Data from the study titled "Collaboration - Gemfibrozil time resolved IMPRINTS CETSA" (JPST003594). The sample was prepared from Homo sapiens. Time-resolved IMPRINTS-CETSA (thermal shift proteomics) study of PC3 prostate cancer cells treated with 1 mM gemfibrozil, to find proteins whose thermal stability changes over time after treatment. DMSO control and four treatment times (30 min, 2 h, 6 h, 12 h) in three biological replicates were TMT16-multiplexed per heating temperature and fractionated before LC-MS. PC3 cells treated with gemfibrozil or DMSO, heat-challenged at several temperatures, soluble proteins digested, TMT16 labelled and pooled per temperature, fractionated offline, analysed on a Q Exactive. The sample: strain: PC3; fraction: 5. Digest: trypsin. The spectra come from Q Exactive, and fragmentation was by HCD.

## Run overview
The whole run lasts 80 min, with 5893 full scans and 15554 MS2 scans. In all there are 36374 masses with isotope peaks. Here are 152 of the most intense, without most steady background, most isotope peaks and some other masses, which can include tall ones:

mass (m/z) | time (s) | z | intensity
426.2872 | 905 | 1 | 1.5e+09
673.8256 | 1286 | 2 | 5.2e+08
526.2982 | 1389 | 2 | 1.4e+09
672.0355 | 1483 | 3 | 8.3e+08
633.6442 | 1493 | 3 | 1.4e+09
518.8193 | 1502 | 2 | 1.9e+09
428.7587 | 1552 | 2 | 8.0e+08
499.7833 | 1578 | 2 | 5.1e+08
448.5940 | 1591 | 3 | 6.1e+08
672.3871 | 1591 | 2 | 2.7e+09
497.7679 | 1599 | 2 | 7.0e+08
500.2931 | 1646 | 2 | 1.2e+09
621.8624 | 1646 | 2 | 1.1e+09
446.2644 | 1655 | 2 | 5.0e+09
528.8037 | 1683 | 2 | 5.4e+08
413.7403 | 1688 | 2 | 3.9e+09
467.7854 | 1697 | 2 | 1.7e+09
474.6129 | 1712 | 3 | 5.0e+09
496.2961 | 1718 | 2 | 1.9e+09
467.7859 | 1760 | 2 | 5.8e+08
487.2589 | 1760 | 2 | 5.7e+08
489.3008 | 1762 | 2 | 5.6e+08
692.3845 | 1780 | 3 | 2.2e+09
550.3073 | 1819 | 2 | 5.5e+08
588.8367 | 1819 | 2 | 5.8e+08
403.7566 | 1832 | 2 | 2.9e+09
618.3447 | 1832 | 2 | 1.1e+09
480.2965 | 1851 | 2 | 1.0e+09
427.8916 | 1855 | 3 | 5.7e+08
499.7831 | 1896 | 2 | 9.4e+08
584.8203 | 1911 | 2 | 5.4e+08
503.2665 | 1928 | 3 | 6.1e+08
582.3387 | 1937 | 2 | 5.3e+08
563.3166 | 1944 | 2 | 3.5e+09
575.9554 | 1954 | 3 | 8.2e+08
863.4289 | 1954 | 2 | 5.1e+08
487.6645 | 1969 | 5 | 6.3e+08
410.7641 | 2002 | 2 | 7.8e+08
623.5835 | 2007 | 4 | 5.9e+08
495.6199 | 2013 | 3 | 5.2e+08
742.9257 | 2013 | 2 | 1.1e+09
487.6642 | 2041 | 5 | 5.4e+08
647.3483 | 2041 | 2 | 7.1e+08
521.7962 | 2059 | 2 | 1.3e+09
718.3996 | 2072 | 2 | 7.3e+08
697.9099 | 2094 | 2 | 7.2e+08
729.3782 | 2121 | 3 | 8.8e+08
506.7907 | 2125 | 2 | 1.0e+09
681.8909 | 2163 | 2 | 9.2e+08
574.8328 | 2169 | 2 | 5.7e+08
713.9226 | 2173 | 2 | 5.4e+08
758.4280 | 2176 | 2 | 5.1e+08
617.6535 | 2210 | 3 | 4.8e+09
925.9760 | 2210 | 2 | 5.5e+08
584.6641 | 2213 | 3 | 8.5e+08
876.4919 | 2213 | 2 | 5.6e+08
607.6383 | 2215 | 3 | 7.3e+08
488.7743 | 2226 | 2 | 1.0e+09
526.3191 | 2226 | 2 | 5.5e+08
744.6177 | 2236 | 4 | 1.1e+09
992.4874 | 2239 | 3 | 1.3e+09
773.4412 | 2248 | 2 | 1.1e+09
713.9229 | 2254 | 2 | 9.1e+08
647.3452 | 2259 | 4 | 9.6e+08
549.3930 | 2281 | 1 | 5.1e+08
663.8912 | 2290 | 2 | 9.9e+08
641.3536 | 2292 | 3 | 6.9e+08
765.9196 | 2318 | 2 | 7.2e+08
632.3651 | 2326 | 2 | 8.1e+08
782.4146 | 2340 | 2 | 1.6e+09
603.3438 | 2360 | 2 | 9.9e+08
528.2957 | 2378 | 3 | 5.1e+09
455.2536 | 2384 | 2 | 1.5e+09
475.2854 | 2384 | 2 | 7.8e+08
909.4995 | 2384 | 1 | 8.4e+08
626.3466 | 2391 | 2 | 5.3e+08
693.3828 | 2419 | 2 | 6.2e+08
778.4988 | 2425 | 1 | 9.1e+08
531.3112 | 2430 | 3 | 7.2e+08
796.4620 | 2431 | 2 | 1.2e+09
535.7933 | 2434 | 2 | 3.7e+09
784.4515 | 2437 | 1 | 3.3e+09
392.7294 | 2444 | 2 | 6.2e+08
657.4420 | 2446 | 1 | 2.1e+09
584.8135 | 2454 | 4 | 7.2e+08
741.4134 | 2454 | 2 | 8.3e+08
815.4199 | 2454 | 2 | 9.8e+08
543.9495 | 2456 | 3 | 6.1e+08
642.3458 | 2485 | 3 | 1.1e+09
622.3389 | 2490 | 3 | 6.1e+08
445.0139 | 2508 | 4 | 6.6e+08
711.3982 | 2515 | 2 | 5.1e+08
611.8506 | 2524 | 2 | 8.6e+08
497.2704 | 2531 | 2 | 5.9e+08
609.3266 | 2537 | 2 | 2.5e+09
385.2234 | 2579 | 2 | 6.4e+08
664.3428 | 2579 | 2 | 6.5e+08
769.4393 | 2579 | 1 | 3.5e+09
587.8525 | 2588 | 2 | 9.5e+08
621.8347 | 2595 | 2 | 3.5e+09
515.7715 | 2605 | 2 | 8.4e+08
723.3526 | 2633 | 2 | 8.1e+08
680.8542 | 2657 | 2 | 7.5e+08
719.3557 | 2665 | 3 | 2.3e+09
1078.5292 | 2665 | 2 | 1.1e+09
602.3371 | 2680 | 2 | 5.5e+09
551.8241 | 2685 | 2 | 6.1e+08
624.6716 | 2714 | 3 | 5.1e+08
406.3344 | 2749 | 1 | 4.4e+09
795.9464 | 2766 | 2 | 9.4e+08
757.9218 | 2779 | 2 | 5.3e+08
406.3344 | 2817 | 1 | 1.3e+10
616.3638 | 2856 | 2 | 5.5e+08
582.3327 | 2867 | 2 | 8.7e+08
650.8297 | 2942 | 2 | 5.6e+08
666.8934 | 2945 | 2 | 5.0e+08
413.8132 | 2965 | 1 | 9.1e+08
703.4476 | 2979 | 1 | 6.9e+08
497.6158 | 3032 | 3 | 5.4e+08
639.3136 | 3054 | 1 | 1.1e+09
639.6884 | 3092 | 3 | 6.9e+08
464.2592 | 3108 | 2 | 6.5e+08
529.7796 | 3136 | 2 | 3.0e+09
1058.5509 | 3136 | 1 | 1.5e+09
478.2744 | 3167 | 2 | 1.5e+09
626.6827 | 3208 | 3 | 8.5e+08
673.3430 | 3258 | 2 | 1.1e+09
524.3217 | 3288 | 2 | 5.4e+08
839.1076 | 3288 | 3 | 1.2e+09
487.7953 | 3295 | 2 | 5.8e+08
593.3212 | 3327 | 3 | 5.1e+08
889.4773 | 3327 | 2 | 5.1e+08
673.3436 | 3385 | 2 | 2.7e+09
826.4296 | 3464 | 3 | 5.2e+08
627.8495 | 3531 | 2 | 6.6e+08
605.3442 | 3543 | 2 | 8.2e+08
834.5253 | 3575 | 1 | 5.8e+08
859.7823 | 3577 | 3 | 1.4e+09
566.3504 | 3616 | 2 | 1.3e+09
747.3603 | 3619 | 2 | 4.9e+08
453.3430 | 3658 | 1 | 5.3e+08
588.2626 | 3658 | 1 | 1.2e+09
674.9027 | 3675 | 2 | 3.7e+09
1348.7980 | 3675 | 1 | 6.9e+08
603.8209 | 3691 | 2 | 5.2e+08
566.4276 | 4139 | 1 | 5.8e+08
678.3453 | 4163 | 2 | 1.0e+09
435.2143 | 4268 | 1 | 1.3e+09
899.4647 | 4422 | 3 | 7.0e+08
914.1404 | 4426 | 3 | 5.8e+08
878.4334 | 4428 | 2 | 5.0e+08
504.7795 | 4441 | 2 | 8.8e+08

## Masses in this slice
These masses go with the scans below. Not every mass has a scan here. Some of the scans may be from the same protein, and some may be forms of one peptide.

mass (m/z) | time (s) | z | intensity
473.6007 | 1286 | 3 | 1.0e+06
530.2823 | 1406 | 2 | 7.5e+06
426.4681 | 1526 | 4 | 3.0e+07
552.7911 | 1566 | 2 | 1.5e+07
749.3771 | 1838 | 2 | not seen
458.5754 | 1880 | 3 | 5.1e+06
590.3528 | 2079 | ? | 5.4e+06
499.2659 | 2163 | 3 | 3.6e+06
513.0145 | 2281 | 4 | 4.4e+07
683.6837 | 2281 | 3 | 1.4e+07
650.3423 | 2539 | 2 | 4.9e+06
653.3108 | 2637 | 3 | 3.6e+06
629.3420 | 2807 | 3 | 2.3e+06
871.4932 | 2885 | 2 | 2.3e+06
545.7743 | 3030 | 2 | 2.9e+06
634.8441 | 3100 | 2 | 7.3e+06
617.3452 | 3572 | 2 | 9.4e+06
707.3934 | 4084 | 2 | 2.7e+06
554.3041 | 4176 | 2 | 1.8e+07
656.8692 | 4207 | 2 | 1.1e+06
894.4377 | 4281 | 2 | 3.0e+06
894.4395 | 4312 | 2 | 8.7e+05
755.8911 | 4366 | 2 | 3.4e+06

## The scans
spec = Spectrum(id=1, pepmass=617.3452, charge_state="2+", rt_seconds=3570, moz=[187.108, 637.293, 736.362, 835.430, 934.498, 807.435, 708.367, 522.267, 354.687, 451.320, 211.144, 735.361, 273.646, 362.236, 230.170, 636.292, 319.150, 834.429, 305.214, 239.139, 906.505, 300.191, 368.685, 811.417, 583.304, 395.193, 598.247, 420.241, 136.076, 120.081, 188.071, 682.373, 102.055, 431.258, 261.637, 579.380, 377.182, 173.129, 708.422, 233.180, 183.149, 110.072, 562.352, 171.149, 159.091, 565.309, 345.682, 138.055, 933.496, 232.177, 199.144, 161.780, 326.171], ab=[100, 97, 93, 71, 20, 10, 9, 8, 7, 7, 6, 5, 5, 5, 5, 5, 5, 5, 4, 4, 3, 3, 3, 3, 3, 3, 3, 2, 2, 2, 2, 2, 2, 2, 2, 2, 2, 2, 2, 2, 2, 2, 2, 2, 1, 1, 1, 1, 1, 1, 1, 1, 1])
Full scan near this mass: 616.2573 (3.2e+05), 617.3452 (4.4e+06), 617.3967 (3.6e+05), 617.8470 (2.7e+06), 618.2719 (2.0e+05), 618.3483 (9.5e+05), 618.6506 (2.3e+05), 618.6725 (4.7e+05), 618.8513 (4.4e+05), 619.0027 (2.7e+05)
Assignment: [+304.2071]-GC[+57.0215]DVVVIPA
Conf.: 0.99
Protein: Malate dehydrogenase, mitochondrial (MDH2, P40926)
Fragment assignments: 171.15 -> int(VV-CO), 183.15 -> int(IP-CO), 187.11 -> y2, 199.14 -> int(VV), 211.14 -> int(IP), 300.19 -> y3, 305.21 -> intact tag, 362.24 -> b1, 522.27 -> b2, 637.29 -> b3, 708.37 -> a4, 736.36 -> b4, 807.44 -> a5, 835.43 -> b5, 906.51 -> a6, 934.50 -> b6

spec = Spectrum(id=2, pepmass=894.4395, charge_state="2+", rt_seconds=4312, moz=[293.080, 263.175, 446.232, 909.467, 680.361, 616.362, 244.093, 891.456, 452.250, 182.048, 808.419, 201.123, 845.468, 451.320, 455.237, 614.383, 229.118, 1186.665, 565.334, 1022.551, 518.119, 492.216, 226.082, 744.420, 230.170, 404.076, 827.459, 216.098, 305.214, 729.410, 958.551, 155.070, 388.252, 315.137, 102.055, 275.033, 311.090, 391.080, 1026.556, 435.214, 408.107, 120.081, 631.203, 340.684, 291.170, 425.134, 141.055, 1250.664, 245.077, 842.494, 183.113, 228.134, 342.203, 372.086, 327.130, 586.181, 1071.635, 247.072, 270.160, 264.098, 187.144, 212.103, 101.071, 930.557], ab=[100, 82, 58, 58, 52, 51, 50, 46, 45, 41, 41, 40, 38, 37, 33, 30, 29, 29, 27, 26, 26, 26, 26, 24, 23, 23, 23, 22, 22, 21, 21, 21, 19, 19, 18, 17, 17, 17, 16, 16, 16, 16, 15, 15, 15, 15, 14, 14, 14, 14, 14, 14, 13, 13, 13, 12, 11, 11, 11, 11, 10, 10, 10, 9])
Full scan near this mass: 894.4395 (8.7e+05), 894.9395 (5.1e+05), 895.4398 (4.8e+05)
Assignment: [+304.2071]-M[+15.9949]LDQTLLDLNEM[+31.9898]
Conf.: 0.90
Protein: Isoform 2 of Tropomyosin alpha-3 chain (TPM3, P06753-2)
Fragment assignments: 101.07 -> Q immonium, 102.06 -> E immonium, 182.05 -> y1, 293.08 -> y2-H2O, 305.21 -> intact tag, 311.09 -> y2, 342.20 -> int(LLD), 408.11 -> y3-NH3, 425.13 -> y3, 452.25 -> b1, 565.33 -> b2, 616.36 -> b3-CH4SO, 680.36 -> b3, 744.42 -> b4-CH4SO, 808.42 -> b4, 845.47 -> b5-CH4SO, 891.46 -> b5-H2O, 909.47 -> b5, 958.55 -> b6-CH4SO, 1022.55 -> b6, 1071.64 -> b7-CH4SO, 1186.67 -> b8-CH4SO, 1250.66 -> b8

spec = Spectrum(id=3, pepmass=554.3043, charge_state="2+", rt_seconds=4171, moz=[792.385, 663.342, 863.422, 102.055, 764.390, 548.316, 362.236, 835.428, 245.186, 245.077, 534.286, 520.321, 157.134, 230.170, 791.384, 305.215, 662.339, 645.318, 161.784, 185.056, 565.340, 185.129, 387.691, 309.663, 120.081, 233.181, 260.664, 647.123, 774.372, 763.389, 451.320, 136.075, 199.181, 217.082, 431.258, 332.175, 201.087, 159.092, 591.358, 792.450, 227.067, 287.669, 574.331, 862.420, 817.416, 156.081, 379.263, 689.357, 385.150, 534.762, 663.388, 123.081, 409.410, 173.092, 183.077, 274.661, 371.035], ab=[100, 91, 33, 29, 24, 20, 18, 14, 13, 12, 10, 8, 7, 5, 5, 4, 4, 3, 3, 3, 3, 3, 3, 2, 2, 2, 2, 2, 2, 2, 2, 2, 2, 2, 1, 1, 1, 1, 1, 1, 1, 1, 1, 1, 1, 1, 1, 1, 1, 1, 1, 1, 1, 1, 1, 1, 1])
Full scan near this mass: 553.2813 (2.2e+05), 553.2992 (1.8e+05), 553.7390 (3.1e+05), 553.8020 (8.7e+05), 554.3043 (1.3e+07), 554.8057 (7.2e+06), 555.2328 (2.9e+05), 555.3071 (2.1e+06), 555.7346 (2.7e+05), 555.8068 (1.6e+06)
Assignment: [+304.2071]-GWDEALL
Conf.: 0.90
Protein: Peptidyl-prolyl cis-trans isomerase FKBP3 (FKBP3, Q00688)
Fragment assignments: 102.06 -> E immonium, 157.13 -> int(AL-CO), 159.09 -> W immonium, 173.09 -> int(EA-CO), 183.08 -> int(EA-H2O), 185.13 -> int(AL), 201.09 -> int(EA), 217.08 -> int(DE-CO), 227.07 -> int(DE-H2O), 245.08 -> int(DE), 245.19 -> y2, 305.22 -> intact tag, 362.24 -> b1, 520.32 -> a2, 548.32 -> b2, 663.34 -> b3, 764.39 -> a4, 774.37 -> b4-H2O, 792.39 -> b4, 835.43 -> a5, 863.42 -> b5

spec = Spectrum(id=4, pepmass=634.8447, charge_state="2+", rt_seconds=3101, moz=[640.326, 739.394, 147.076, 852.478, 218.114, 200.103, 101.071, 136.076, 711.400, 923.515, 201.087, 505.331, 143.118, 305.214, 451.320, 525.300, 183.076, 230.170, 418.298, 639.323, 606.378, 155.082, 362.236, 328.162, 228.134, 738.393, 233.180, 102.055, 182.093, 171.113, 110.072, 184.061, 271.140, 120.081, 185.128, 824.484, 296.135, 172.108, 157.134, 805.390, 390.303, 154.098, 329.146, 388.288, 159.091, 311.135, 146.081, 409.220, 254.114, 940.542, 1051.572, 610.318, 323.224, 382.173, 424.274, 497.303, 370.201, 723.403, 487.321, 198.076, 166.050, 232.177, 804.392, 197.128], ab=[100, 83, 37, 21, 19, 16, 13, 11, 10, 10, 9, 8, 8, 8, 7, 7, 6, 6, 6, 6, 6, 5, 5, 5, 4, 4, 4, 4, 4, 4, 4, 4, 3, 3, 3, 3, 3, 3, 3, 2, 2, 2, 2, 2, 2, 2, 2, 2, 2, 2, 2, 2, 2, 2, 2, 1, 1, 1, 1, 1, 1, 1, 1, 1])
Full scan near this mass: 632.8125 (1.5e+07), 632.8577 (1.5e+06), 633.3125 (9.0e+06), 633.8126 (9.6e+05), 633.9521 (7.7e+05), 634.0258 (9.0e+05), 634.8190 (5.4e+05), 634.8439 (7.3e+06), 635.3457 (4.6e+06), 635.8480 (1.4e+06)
Assignment: [+304.2071]-GYDVIAQAQ
Conf.: 0.99
Protein: Eukaryotic initiation factor 4A-I (EIF4A1, P60842) (or a close relative)
Fragment assignments: 101.07 -> Q immonium, 136.08 -> Y immonium, 147.08 -> y1, 157.13 -> int(IA-CO), 185.13 -> int(IA), 200.10 -> y2-H2O, 201.09 -> y2-NH3, 218.11 -> y2, 271.14 -> int(AQA), 305.21 -> intact tag, 328.16 -> y3-H2O, 329.15 -> y3-NH3, 362.24 -> b1, 497.30 -> a2, 525.30 -> b2, 640.33 -> b3, 711.40 -> a4, 739.39 -> b4, 824.48 -> a5, 852.48 -> b5, 923.52 -> b6, 1051.57 -> b7

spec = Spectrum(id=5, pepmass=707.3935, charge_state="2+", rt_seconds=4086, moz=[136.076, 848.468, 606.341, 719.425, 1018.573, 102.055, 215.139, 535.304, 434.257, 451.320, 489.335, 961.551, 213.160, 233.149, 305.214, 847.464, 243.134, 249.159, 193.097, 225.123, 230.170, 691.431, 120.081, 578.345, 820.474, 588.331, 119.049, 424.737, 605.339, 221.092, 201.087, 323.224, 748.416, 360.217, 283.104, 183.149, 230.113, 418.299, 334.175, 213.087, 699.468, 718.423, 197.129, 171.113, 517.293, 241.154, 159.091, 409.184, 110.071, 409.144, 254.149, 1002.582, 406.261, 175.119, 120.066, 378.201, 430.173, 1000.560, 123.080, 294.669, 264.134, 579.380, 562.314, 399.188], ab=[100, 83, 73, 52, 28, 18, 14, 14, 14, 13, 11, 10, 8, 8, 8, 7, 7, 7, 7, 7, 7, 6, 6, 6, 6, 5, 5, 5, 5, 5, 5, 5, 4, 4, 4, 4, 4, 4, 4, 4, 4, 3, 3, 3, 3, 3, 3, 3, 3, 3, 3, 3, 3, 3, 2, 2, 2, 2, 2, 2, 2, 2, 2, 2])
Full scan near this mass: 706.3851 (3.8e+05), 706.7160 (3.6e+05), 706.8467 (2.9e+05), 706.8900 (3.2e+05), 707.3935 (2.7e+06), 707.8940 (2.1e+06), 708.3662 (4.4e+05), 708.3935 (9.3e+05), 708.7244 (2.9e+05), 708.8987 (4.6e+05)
Assignment: [+304.2071]-ETAIELGYLT
Conf.: 0.99
Protein: Fumarate hydratase, mitochondrial (FH, P07954)
Fragment assignments: 102.06 -> y1-H2O, 120.07 -> y1, 136.08 -> Y immonium, 171.11 -> int(LG), 193.10 -> int(GY-CO), 215.14 -> y2-H2O, 221.09 -> int(GY), 225.12 -> int(IE-H2O), 233.15 -> y2, 243.13 -> int(IE), 305.21 -> intact tag, 334.18 -> int(LGY), 378.20 -> y3-H2O, 406.26 -> a1, 434.26 -> b1, 517.29 -> b2-H2O, 535.30 -> b2, 578.35 -> a3, 588.33 -> b3-H2O, 606.34 -> b3, 691.43 -> a4, 719.43 -> b4, 820.47 -> a5, 848.47 -> b5, 961.55 -> b6, 1000.56 -> b7-H2O, 1018.57 -> b7

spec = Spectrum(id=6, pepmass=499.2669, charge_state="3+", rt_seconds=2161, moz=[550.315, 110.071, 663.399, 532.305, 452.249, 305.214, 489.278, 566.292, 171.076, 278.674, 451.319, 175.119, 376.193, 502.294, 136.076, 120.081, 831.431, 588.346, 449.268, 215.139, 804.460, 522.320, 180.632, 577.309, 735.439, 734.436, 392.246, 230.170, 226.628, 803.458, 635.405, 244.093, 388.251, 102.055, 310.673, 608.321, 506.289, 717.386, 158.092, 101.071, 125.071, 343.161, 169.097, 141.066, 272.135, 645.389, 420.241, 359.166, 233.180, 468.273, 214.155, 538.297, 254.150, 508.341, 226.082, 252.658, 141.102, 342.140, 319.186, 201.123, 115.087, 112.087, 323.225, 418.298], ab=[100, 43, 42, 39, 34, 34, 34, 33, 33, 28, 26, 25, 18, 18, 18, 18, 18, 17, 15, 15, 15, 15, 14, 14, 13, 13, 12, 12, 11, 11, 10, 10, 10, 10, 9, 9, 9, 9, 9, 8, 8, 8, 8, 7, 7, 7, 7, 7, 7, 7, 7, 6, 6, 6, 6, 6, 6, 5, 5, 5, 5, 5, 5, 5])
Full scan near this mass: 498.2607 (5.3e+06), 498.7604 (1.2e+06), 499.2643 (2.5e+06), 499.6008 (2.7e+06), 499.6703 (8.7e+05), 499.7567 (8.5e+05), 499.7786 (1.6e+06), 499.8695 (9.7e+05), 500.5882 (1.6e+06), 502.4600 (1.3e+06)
Assignment: [+304.2071]-M[+15.9949]NVNEVISNR
Conf.: 0.99
Protein: Fumarate hydratase, mitochondrial (FH, P07954)
Fragment assignments: 102.06 -> E immonium, 112.09 -> R-NH3 immonium, 158.09 -> y1-NH3, 175.12 -> y1, 272.14 -> y2-NH3, 305.21 -> intact tag, 343.16 -> int(VNE), 359.17 -> y3-NH3, 376.19 -> y3, 452.25 -> b1, 489.28 -> y4, 502.29 -> b2-CH4SO, 538.30 -> a2, 566.29 -> b2, 588.35 -> y5, 717.39 -> y6, 831.43 -> y7

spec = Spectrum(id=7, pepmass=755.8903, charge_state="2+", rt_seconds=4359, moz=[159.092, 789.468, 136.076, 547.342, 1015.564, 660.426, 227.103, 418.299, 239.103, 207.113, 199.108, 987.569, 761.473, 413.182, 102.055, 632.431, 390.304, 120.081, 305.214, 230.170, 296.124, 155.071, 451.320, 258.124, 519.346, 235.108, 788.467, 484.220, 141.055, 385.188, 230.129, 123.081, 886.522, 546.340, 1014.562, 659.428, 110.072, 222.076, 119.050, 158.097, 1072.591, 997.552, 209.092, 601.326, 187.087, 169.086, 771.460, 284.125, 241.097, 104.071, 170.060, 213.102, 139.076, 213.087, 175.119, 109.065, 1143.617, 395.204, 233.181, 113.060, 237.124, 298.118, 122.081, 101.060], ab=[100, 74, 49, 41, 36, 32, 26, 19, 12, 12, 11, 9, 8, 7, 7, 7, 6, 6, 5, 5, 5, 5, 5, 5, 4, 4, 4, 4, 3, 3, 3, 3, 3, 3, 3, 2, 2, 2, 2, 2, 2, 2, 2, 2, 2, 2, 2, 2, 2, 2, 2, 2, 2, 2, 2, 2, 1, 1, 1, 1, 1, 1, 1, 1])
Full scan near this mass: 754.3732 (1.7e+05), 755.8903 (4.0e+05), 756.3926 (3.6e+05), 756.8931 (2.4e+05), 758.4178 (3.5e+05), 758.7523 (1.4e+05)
Assignment: [+304.2071]-LEIEPEWAYG
Conf.: 0.99
Protein: Peptidyl-prolyl cis-trans isomerase FKBP3 (FKBP3, Q00688)
Fragment assignments: 102.06 -> E immonium, 136.08 -> Y immonium, 159.09 -> W immonium, 199.11 -> int(EP-CO), 207.11 -> int(AY-CO), 209.09 -> int(EP-H2O), 227.10 -> int(EP), 230.13 -> int(WA-CO), 235.11 -> int(AY), 239.10 -> y2, 258.12 -> int(WA), 305.21 -> intact tag, 390.30 -> a1, 413.18 -> int(PEW), 418.30 -> b1, 484.22 -> int(PEWA), 519.35 -> a2, 547.34 -> b2, 632.43 -> a3, 660.43 -> b3, 761.47 -> a4, 771.46 -> b4-H2O, 789.47 -> b4, 886.52 -> b5, 987.57 -> a6, 997.55 -> b6-H2O, 1015.56 -> b6

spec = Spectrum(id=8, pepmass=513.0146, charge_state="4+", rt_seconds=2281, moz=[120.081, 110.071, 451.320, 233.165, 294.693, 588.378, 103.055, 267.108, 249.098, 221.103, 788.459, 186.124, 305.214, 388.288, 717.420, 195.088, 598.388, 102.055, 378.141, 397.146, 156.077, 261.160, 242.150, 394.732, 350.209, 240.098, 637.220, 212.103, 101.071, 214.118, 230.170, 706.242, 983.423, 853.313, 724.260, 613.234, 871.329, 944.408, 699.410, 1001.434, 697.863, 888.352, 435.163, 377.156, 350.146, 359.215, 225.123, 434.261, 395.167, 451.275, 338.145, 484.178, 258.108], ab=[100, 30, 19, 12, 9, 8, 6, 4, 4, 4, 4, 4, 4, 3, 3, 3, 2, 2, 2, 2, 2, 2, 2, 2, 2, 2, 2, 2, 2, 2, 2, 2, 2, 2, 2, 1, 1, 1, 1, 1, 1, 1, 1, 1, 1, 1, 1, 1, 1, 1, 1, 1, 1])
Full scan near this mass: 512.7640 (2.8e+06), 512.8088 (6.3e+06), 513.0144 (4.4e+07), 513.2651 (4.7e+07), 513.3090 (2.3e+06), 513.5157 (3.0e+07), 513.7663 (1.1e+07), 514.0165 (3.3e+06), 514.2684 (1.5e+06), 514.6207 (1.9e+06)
Assignment: FLQEHGSDSFLAEHK[+304.2071]
Conf.: 0.99
Protein: Peptidyl-prolyl cis-trans isomerase FKBP3 (FKBP3, Q00688)
Fragment assignments: 101.07 -> Q immonium, 102.06 -> E immonium, 110.07 -> H immonium, 120.08 -> F immonium, 195.09 -> int(HG), 233.17 -> a2, 240.10 -> int(QE-H2O), 242.15 -> int(LQ), 249.10 -> int(EH-H2O), 258.11 -> int(QE), 261.16 -> b2, 267.11 -> int(EH), 294.69 -> y2^2, 305.21 -> intact tag, 338.15 -> int(AEH), 350.21 -> y6^3, 359.22 -> y3^2, 377.16 -> int(QEH-H2O), 394.73 -> y4^2, 395.17 -> int(QEH), 397.15 -> int(HGSD), 451.28 -> y5^2, 451.32 -> y1, 588.38 -> y2, 697.86 -> y10^2, 699.41 -> y3-H2O, 717.42 -> y3, 788.46 -> y4, 983.42 -> b9-H2O, 1001.43 -> b9

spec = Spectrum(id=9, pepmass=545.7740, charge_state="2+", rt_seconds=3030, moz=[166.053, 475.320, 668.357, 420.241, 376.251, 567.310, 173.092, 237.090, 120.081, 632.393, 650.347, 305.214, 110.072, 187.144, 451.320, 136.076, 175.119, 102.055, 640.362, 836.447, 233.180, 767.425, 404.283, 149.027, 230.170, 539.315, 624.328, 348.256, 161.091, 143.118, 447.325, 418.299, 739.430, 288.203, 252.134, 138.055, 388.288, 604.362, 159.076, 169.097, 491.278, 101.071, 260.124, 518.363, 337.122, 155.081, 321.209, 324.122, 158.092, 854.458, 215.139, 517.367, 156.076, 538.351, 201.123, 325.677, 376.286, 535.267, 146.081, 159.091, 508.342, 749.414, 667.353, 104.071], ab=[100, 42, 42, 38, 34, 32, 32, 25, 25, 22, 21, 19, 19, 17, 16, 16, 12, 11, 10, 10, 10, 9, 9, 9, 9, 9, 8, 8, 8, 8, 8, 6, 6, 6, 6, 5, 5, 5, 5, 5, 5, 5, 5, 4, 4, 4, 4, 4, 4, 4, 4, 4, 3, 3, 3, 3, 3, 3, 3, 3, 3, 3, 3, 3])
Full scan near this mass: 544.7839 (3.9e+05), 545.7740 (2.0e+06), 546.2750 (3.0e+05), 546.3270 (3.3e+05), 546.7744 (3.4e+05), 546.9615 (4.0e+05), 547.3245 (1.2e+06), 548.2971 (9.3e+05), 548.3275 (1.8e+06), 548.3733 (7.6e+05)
Assignment: [+304.2071]-DFTVSAM[+15.9949]
Conf.: 0.99
Protein: Eukaryotic initiation factor 4A-I (EIF4A1, P60842)
Fragment assignments: 102.06 -> y1-CH4SO, 120.08 -> F immonium, 159.08 -> int(SA), 166.05 -> y1, 173.09 -> y2-CH4SO, 201.12 -> int(TV), 237.09 -> y2, 260.12 -> y3-CH4SO, 305.21 -> intact tag, 324.12 -> y3, 420.24 -> b1, 539.32 -> a2, 567.31 -> b2, 640.36 -> a3, 650.35 -> b3-H2O, 668.36 -> b3, 739.43 -> a4, 749.41 -> b4-H2O, 767.43 -> b4, 836.45 -> b5-H2O, 854.46 -> b5

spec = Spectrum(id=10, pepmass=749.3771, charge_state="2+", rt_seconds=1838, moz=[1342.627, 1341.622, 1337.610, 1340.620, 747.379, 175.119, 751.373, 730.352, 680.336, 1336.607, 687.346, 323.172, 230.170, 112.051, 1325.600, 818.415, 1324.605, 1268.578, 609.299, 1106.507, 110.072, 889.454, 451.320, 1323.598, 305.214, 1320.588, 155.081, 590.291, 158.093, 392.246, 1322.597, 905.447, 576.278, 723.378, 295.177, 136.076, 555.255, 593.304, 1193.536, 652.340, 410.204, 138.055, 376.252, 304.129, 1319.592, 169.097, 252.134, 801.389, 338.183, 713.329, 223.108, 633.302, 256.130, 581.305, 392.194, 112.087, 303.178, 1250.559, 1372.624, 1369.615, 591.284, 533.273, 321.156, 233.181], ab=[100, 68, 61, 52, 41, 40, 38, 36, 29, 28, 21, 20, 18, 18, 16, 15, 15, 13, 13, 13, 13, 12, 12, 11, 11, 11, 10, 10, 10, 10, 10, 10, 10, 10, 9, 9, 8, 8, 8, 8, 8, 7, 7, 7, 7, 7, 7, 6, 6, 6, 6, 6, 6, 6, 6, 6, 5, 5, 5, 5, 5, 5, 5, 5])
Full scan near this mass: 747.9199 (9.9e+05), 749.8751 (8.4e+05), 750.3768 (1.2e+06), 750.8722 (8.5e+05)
Assignment: [+304.2071]-SGC[+57.0215]AAPGPASYR
Conf.: 0.99
Protein: Transcription cofactor vestigial-like protein 4 (VGLL4, Q14135)
Fragment assignments: 112.09 -> R-NH3 immonium, 136.08 -> Y immonium, 158.09 -> y1-NH3, 175.12 -> y1, 252.13 -> int(PGP), 256.13 -> int(PAS), 305.21 -> intact tag, 321.16 -> y2-NH3, 323.17 -> int(APGP), 338.18 -> y2, 392.25 -> b1, 410.20 -> int(PGPAS), 576.28 -> y5-NH3, 581.31 -> a3, 591.28 -> b3-H2O, 593.30 -> y5, 609.30 -> b3, 633.30 -> y6-NH3, 652.34 -> a4, 680.34 -> b4, 723.38 -> a5, 730.35 -> y7-NH3, 747.38 -> y7, 751.37 -> b5, 801.39 -> y8-NH3, 818.42 -> y8, 889.45 -> y9, 905.45 -> b7, 1106.51 -> y11

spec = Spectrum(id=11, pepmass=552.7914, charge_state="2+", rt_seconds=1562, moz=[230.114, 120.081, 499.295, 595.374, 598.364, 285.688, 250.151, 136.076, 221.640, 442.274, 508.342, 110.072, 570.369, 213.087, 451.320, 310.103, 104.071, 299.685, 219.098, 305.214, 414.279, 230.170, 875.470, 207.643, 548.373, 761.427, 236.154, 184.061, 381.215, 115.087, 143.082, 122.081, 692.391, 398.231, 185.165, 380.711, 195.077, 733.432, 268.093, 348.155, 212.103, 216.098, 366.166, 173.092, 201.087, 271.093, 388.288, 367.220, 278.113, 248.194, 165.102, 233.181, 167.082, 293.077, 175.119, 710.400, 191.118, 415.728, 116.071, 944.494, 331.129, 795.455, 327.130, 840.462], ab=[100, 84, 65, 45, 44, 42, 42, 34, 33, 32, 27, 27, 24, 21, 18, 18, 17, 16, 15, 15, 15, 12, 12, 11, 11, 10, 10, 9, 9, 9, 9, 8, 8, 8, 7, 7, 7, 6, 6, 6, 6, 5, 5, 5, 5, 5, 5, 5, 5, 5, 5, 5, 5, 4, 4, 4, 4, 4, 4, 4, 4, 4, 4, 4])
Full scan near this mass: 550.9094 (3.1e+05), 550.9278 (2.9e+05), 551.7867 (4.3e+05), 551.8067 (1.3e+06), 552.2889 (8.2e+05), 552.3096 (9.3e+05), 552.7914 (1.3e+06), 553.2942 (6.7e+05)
Assignment: [+304.2071]-HGVYNPN
Conf.: 0.90
Protein: Malate dehydrogenase, mitochondrial (MDH2, P40926)
Fragment assignments: 110.07 -> H immonium, 136.08 -> Y immonium, 212.10 -> y2-H2O, 213.09 -> y2-NH3, 230.11 -> y2, 305.21 -> intact tag, 327.13 -> y3-NH3, 381.22 -> b4^2, 414.28 -> a1, 442.27 -> b1, 499.30 -> b2, 570.37 -> a3, 598.36 -> b3, 733.43 -> a4, 761.43 -> b4, 875.47 -> b5

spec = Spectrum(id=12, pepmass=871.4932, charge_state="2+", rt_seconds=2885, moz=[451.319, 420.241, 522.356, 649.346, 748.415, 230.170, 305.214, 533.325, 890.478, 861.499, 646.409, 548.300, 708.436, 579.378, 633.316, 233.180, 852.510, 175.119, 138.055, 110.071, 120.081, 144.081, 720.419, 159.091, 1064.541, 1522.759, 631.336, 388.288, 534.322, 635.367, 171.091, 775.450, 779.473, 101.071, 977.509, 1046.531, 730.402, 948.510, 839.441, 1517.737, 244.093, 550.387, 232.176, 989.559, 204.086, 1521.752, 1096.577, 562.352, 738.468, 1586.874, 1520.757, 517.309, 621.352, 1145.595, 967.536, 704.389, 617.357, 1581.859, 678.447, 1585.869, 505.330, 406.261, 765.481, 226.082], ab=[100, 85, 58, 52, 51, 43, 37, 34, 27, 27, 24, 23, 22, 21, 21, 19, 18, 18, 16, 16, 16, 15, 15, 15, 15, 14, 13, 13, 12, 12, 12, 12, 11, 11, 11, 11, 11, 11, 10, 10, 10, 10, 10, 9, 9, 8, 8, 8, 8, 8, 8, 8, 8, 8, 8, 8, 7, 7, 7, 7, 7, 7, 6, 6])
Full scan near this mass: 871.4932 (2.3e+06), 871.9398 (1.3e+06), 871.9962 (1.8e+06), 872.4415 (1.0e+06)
Assignment: [+304.2071]-DLIEDSSVQK[+304.2071]
Conf.: 0.99
Protein: La-related protein 4 (LARP4, Q71RC2)
Fragment assignments: 101.07 -> Q immonium, 305.21 -> intact tag, 420.24 -> b1, 451.32 -> y1, 505.33 -> a2, 533.33 -> b2, 562.35 -> y2-NH3, 579.38 -> y2, 646.41 -> b3, 678.45 -> y3, 765.48 -> y4, 775.45 -> b4, 852.51 -> y5, 890.48 -> b5, 967.54 -> y6, 977.51 -> b6, 1046.53 -> b7-H2O, 1064.54 -> b7, 1096.58 -> y7, 1145.60 -> b8-H2O

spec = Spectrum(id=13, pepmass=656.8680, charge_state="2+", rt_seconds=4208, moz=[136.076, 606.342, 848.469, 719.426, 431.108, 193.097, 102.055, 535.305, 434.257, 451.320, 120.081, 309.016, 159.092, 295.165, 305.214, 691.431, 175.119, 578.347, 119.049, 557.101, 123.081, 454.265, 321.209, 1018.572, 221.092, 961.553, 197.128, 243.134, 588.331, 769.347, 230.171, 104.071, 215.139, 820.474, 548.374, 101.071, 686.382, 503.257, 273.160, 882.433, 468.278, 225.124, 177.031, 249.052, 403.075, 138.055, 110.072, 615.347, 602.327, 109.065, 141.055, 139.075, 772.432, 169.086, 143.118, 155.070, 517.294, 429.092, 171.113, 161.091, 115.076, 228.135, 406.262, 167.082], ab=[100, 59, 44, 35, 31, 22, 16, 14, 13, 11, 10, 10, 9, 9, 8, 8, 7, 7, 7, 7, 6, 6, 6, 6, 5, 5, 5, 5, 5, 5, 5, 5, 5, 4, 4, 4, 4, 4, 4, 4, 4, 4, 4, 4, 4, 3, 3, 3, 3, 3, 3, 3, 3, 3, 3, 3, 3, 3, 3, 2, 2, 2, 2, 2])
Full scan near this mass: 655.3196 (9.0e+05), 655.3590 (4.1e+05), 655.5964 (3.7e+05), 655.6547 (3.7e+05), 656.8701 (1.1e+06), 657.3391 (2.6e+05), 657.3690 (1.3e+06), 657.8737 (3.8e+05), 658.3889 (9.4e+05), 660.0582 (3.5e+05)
Relative to scan 5, the neutral mass is about 101.05 Da lighter. Shared peaks include scan 5's b1, b2, b3, b4, b5, b6 and b7.
Assignment: [+304.2071]-ETAIELGYL
Conf.: 0.99
Protein: Fumarate hydratase, mitochondrial (FH, P07954)
Fragment assignments: 102.06 -> E immonium, 136.08 -> Y immonium, 143.12 -> int(LG-CO), 171.11 -> int(LG), 193.10 -> int(GY-CO), 215.14 -> int(IE-CO), 221.09 -> int(GY), 225.12 -> int(IE-H2O), 243.13 -> int(IE), 295.17 -> y2, 305.21 -> intact tag, 406.26 -> a1, 434.26 -> b1, 517.29 -> b2-H2O, 535.31 -> b2, 578.35 -> a3, 588.33 -> b3-H2O, 606.34 -> b3, 691.43 -> a4, 719.43 -> b4, 820.47 -> a5, 848.47 -> b5, 961.55 -> b6, 1018.57 -> b7

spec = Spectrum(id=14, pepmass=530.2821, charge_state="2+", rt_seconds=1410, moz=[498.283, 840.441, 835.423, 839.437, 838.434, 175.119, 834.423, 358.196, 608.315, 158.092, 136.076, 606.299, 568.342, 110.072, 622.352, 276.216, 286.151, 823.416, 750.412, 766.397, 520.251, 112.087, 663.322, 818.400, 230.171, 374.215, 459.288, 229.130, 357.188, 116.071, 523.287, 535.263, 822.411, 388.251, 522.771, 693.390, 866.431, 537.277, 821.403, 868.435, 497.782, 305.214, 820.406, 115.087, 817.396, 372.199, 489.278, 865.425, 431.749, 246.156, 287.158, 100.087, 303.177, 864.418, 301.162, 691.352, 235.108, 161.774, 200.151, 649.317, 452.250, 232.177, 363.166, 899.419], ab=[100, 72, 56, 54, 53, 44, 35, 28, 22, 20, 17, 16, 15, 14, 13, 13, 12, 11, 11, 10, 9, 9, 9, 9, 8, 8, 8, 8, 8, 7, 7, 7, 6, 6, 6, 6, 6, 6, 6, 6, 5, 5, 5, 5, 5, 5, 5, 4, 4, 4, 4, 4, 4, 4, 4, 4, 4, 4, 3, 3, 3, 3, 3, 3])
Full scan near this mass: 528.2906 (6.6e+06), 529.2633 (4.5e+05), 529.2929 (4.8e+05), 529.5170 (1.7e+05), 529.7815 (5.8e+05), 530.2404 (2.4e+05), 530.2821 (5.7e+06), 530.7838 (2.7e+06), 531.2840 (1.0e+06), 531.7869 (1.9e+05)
Assignment: [+304.2071]-M[+15.9949]AYAGAR
Conf.: 0.99
Protein: Malate dehydrogenase, mitochondrial (MDH2, P40926)
Fragment assignments: 112.09 -> R-NH3 immonium, 136.08 -> Y immonium, 158.09 -> y1-NH3, 175.12 -> y1, 229.13 -> y2-NH3, 246.16 -> y2, 286.15 -> y3-NH3, 303.18 -> y3, 305.21 -> intact tag, 357.19 -> y4-NH3, 374.22 -> y4, 452.25 -> b1, 459.29 -> b2-CH4SO, 498.28 -> parent-CH4SO^2, 520.25 -> y5-NH3, 523.29 -> b2, 537.28 -> y5, 608.32 -> y6, 622.35 -> b3-CH4SO, 693.39 -> b4-CH4SO, 750.41 -> b5-CH4SO

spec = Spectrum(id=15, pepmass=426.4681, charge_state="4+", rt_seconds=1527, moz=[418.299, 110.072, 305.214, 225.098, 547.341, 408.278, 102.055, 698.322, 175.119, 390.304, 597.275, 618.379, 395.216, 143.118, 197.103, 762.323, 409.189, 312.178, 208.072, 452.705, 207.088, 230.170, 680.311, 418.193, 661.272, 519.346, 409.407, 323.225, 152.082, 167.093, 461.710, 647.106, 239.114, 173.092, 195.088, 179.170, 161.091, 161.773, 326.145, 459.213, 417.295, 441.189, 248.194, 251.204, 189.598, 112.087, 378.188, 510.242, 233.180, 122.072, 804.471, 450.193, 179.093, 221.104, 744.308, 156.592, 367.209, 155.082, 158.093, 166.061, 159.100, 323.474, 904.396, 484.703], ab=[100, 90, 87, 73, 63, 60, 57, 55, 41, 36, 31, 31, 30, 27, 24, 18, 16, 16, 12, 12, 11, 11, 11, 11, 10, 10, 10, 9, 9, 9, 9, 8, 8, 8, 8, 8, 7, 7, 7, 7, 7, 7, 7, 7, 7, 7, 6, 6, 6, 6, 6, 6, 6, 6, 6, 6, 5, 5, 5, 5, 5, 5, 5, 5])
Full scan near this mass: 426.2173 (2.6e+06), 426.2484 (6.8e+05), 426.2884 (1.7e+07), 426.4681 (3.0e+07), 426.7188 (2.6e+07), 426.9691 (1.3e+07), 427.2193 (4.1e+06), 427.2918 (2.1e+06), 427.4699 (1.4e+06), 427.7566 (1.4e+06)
Assignment: [+304.2071]-LEAVSHTSDM[+15.9949]HR
Conf.: 0.99
Protein: Adenylyl cyclase-associated protein 1 (CAP1, Q01518)
Fragment assignments: 102.06 -> E immonium, 110.07 -> H immonium, 112.09 -> R-NH3 immonium, 156.59 -> y2^2, 158.09 -> y1-NH3, 175.12 -> y1, 305.21 -> intact tag, 312.18 -> y2, 326.15 -> int(SHT), 390.30 -> a1, 395.22 -> y3-CH4SO, 418.19 -> y7-CH4SO^2, 418.30 -> b1, 441.19 -> y7-H2O^2, 450.19 -> y7^2, 459.21 -> y3, 484.70 -> y8-H2O^2, 510.24 -> y4-CH4SO, 519.35 -> a2, 547.34 -> b2, 597.28 -> y5-CH4SO, 618.38 -> b3, 661.27 -> y5, 698.32 -> y6-CH4SO, 744.31 -> y6-H2O, 762.32 -> y6

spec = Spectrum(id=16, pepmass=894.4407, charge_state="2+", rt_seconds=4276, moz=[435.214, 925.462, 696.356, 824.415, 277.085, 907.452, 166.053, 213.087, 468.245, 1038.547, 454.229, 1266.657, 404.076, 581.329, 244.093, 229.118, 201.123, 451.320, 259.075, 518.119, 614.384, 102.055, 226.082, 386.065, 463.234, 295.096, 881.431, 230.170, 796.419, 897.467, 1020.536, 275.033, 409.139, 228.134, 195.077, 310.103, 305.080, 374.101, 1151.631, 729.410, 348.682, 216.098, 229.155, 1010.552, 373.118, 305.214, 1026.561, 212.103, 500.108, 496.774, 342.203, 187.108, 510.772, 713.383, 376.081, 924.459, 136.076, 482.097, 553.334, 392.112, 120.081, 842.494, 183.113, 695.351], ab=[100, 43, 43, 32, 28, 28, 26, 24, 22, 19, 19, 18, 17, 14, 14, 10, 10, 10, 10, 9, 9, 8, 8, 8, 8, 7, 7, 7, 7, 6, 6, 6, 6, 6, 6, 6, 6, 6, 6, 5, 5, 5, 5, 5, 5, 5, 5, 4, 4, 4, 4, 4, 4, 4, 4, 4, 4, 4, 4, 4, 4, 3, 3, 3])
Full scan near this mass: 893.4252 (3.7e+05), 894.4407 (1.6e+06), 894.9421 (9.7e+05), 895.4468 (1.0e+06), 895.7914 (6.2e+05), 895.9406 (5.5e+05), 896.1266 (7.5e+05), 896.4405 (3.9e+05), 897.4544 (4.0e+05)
Assignment: [+304.2071]-M[+31.9898]LDQTLLDLNEM[+15.9949]
Conf.: 0.90
Protein: Isoform 2 of Tropomyosin alpha-3 chain (TPM3, P06753-2)
Fragment assignments: 102.06 -> E immonium, 166.05 -> y1, 201.12 -> int(LD-CO), 216.10 -> int(DQ-CO), 228.13 -> int(LN), 229.12 -> int(LD), 244.09 -> int(DQ), 277.09 -> y2-H2O, 295.10 -> y2, 305.21 -> intact tag, 342.20 -> int(LLD), 392.11 -> y3-NH3, 409.14 -> y3, 468.25 -> b1, 553.33 -> a2, 581.33 -> b2, 696.36 -> b3, 796.42 -> a4, 824.42 -> b4, 897.47 -> a5, 907.45 -> b5-H2O, 925.46 -> b5, 1010.55 -> a6, 1020.54 -> b6-H2O, 1038.55 -> b6, 1151.63 -> b7, 1266.66 -> b8

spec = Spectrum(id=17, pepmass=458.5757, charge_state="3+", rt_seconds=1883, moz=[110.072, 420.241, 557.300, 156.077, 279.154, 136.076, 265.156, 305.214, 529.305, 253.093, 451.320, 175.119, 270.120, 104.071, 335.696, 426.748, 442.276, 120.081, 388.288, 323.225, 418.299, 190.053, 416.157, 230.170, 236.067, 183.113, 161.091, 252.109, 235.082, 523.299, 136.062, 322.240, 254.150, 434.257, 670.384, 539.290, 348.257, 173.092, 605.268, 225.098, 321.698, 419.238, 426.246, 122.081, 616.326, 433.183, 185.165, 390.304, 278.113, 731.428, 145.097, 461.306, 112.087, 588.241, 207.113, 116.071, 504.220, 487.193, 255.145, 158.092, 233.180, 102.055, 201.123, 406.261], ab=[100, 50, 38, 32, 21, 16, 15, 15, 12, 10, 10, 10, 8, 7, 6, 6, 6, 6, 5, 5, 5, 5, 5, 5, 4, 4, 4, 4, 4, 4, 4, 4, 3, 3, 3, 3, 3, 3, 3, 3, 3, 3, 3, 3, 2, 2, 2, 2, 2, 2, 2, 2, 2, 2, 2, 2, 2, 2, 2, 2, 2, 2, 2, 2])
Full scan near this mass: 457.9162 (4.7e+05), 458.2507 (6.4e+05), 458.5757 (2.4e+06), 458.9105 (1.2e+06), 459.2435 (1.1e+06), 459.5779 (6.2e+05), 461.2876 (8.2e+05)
Assignment: [+304.2071]-DHLVTAYNH
Conf.: 0.99
Protein: Peptidyl-prolyl cis-trans isomerase FKBP3 (FKBP3, Q00688)
Fragment assignments: 110.07 -> H immonium, 136.08 -> Y immonium, 145.10 -> int(TA-CO), 156.08 -> y1, 173.09 -> int(TA), 183.11 -> int(VT-H2O), 201.12 -> int(VT), 252.11 -> y2-H2O, 253.09 -> y2-NH3, 270.12 -> y2, 278.11 -> int(YN), 279.15 -> b2^2, 305.21 -> intact tag, 335.70 -> b3^2, 416.16 -> y3-NH3, 420.24 -> b1, 426.75 -> b5-H2O^2, 433.18 -> y3, 487.19 -> y4-NH3, 504.22 -> y4, 529.31 -> a2, 539.29 -> b2-H2O, 557.30 -> b2, 588.24 -> y5-NH3, 605.27 -> y5, 670.38 -> b3

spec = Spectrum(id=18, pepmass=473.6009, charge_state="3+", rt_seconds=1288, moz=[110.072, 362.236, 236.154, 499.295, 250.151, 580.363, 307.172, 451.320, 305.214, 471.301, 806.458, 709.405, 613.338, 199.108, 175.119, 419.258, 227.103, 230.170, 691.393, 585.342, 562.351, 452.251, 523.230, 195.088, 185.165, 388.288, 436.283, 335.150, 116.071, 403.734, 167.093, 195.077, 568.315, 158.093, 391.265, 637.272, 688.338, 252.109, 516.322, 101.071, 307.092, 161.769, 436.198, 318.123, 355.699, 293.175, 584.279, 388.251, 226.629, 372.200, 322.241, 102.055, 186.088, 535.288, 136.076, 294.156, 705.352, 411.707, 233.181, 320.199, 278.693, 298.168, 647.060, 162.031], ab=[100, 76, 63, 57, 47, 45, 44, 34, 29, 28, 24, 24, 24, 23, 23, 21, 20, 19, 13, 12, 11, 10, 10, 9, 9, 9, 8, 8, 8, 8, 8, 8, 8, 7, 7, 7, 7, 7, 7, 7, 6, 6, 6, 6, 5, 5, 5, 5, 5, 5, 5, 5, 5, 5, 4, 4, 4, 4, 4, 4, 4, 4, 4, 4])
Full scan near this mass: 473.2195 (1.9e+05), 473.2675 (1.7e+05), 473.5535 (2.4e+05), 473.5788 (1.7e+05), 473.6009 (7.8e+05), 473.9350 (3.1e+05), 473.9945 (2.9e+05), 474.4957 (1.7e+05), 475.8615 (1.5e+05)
Assignment: [+304.2071]-GHNPEEK[+304.2071]
Conf.: 0.99
Protein: Calmodulin-regulated spectrin-associated protein 2 (CAMSAP2, Q08AD1)
Fragment assignments: 102.06 -> E immonium, 110.07 -> H immonium, 199.11 -> int(PE-CO), 227.10 -> int(PE), 250.15 -> b2^2, 252.11 -> int(HN), 298.17 -> b3-H2O^2, 305.21 -> intact tag, 307.17 -> b3^2, 355.70 -> b4^2, 362.24 -> b1, 403.73 -> y4^2, 411.71 -> b5-NH3^2, 451.32 -> y1, 471.30 -> a2, 499.30 -> b2, 562.35 -> y2-H2O, 580.36 -> y2, 585.34 -> a3, 613.34 -> b3, 691.39 -> y3-H2O, 709.41 -> y3, 806.46 -> y4

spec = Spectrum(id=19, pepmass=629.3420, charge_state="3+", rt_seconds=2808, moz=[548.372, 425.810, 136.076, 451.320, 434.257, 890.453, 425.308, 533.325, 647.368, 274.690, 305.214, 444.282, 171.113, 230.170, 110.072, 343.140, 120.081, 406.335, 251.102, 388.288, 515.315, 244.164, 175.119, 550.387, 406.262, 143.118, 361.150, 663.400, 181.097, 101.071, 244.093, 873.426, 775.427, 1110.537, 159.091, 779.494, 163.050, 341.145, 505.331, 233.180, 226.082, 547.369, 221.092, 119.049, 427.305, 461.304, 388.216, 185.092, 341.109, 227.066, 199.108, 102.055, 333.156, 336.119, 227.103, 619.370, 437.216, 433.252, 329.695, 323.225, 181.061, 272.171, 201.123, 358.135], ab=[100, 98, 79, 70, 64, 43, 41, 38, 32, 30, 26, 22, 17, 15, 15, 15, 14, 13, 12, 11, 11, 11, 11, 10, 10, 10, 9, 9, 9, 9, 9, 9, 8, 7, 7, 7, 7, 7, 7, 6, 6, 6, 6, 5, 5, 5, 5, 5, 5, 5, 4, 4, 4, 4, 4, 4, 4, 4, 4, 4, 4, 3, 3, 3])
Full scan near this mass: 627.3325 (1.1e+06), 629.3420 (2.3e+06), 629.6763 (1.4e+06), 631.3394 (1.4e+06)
Assignment: [+304.2071]-EVNQDYGLDPK[+304.2071]
Conf.: 0.99
Protein: Fumarate hydratase, mitochondrial (FH, P07954)
Fragment assignments: 101.07 -> Q immonium, 102.06 -> E immonium, 136.08 -> Y immonium, 143.12 -> int(GL-CO), 171.11 -> int(GL), 221.09 -> int(YG), 244.09 -> int(QD), 274.69 -> y2^2, 305.21 -> intact tag, 336.12 -> int(DYG), 358.14 -> int(NQD), 406.26 -> a1, 434.26 -> b1, 451.32 -> y1, 505.33 -> a2, 515.32 -> b2-H2O, 533.33 -> b2, 548.37 -> y2, 619.37 -> a3, 647.37 -> b3, 663.40 -> y3, 775.43 -> b4, 873.43 -> b5-NH3, 890.45 -> b5, 1110.54 -> b7

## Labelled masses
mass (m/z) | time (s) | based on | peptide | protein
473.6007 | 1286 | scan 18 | [+304.2071]-GHNPEEK[+304.2071] | CAMSAP2
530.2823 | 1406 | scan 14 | [+304.2071]-M[+15.9949]AYAGAR | MDH2
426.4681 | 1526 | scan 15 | [+304.2071]-LEAVSHTSDM[+15.9949]HR | CAP1
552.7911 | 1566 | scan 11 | [+304.2071]-HGVYNPN | MDH2
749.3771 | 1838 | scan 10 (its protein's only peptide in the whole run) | [+304.2071]-SGC[+57.0215]AAPGPASYR | VGLL4 (rests on one peptide)
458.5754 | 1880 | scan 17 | [+304.2071]-DHLVTAYNH | FKBP3
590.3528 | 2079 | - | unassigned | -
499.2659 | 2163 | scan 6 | [+304.2071]-M[+15.9949]NVNEVISNR | FH
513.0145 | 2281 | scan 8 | FLQEHGSDSFLAEHK[+304.2071] | FKBP3
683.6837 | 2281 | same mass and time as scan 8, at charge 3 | FLQEHGSDSFLAEHK[+304.2071] | FKBP3
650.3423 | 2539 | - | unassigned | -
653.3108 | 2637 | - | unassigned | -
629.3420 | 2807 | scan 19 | [+304.2071]-EVNQDYGLDPK[+304.2071] | FH
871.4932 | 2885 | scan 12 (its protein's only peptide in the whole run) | [+304.2071]-DLIEDSSVQK[+304.2071] | LARP4 (rests on one peptide)
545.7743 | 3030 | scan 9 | [+304.2071]-DFTVSAM[+15.9949] | EIF4A1
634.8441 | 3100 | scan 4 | [+304.2071]-GYDVIAQAQ | EIF4A1 (or a close relative)
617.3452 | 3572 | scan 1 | [+304.2071]-GC[+57.0215]DVVVIPA | MDH2
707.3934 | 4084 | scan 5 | [+304.2071]-ETAIELGYLT | FH
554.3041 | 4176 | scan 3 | [+304.2071]-GWDEALL | FKBP3
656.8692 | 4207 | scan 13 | [+304.2071]-ETAIELGYL | FH
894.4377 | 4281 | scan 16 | [+304.2071]-M[+31.9898]LDQTLLDLNEM[+15.9949] | TPM3
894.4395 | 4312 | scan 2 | [+304.2071]-M[+15.9949]LDQTLLDLNEM[+31.9898] | TPM3
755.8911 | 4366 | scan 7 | [+304.2071]-LEIEPEWAYG | FKBP3

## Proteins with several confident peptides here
- Scans 1, 11 and 14: 3 peptides of Malate dehydrogenase, mitochondrial (MDH2, P40926). These scans cover residues 92-100, 158-164 and 251-257 of its 338 residues.
- Scans 3, 7, 8 and 17: 4 peptides of Peptidyl-prolyl cis-trans isomerase FKBP3 (FKBP3, Q00688). These scans cover residues 28-42, 57-65, 174-180 and 190-199 of its 224 residues.
- Scans 4 and 9: 2 peptides of Eukaryotic initiation factor 4A-I (EIF4A1, P60842). These scans cover residues 69-77 and 296-302 of its 406 residues. 1 of the peptides could also come from a close relative.
- Scans 5, 6, 13 and 19: 4 peptides of Fumarate hydratase, mitochondrial (FH, P07954). These scans cover residues 105-115, 151-160 and 484-493 of its 510 residues.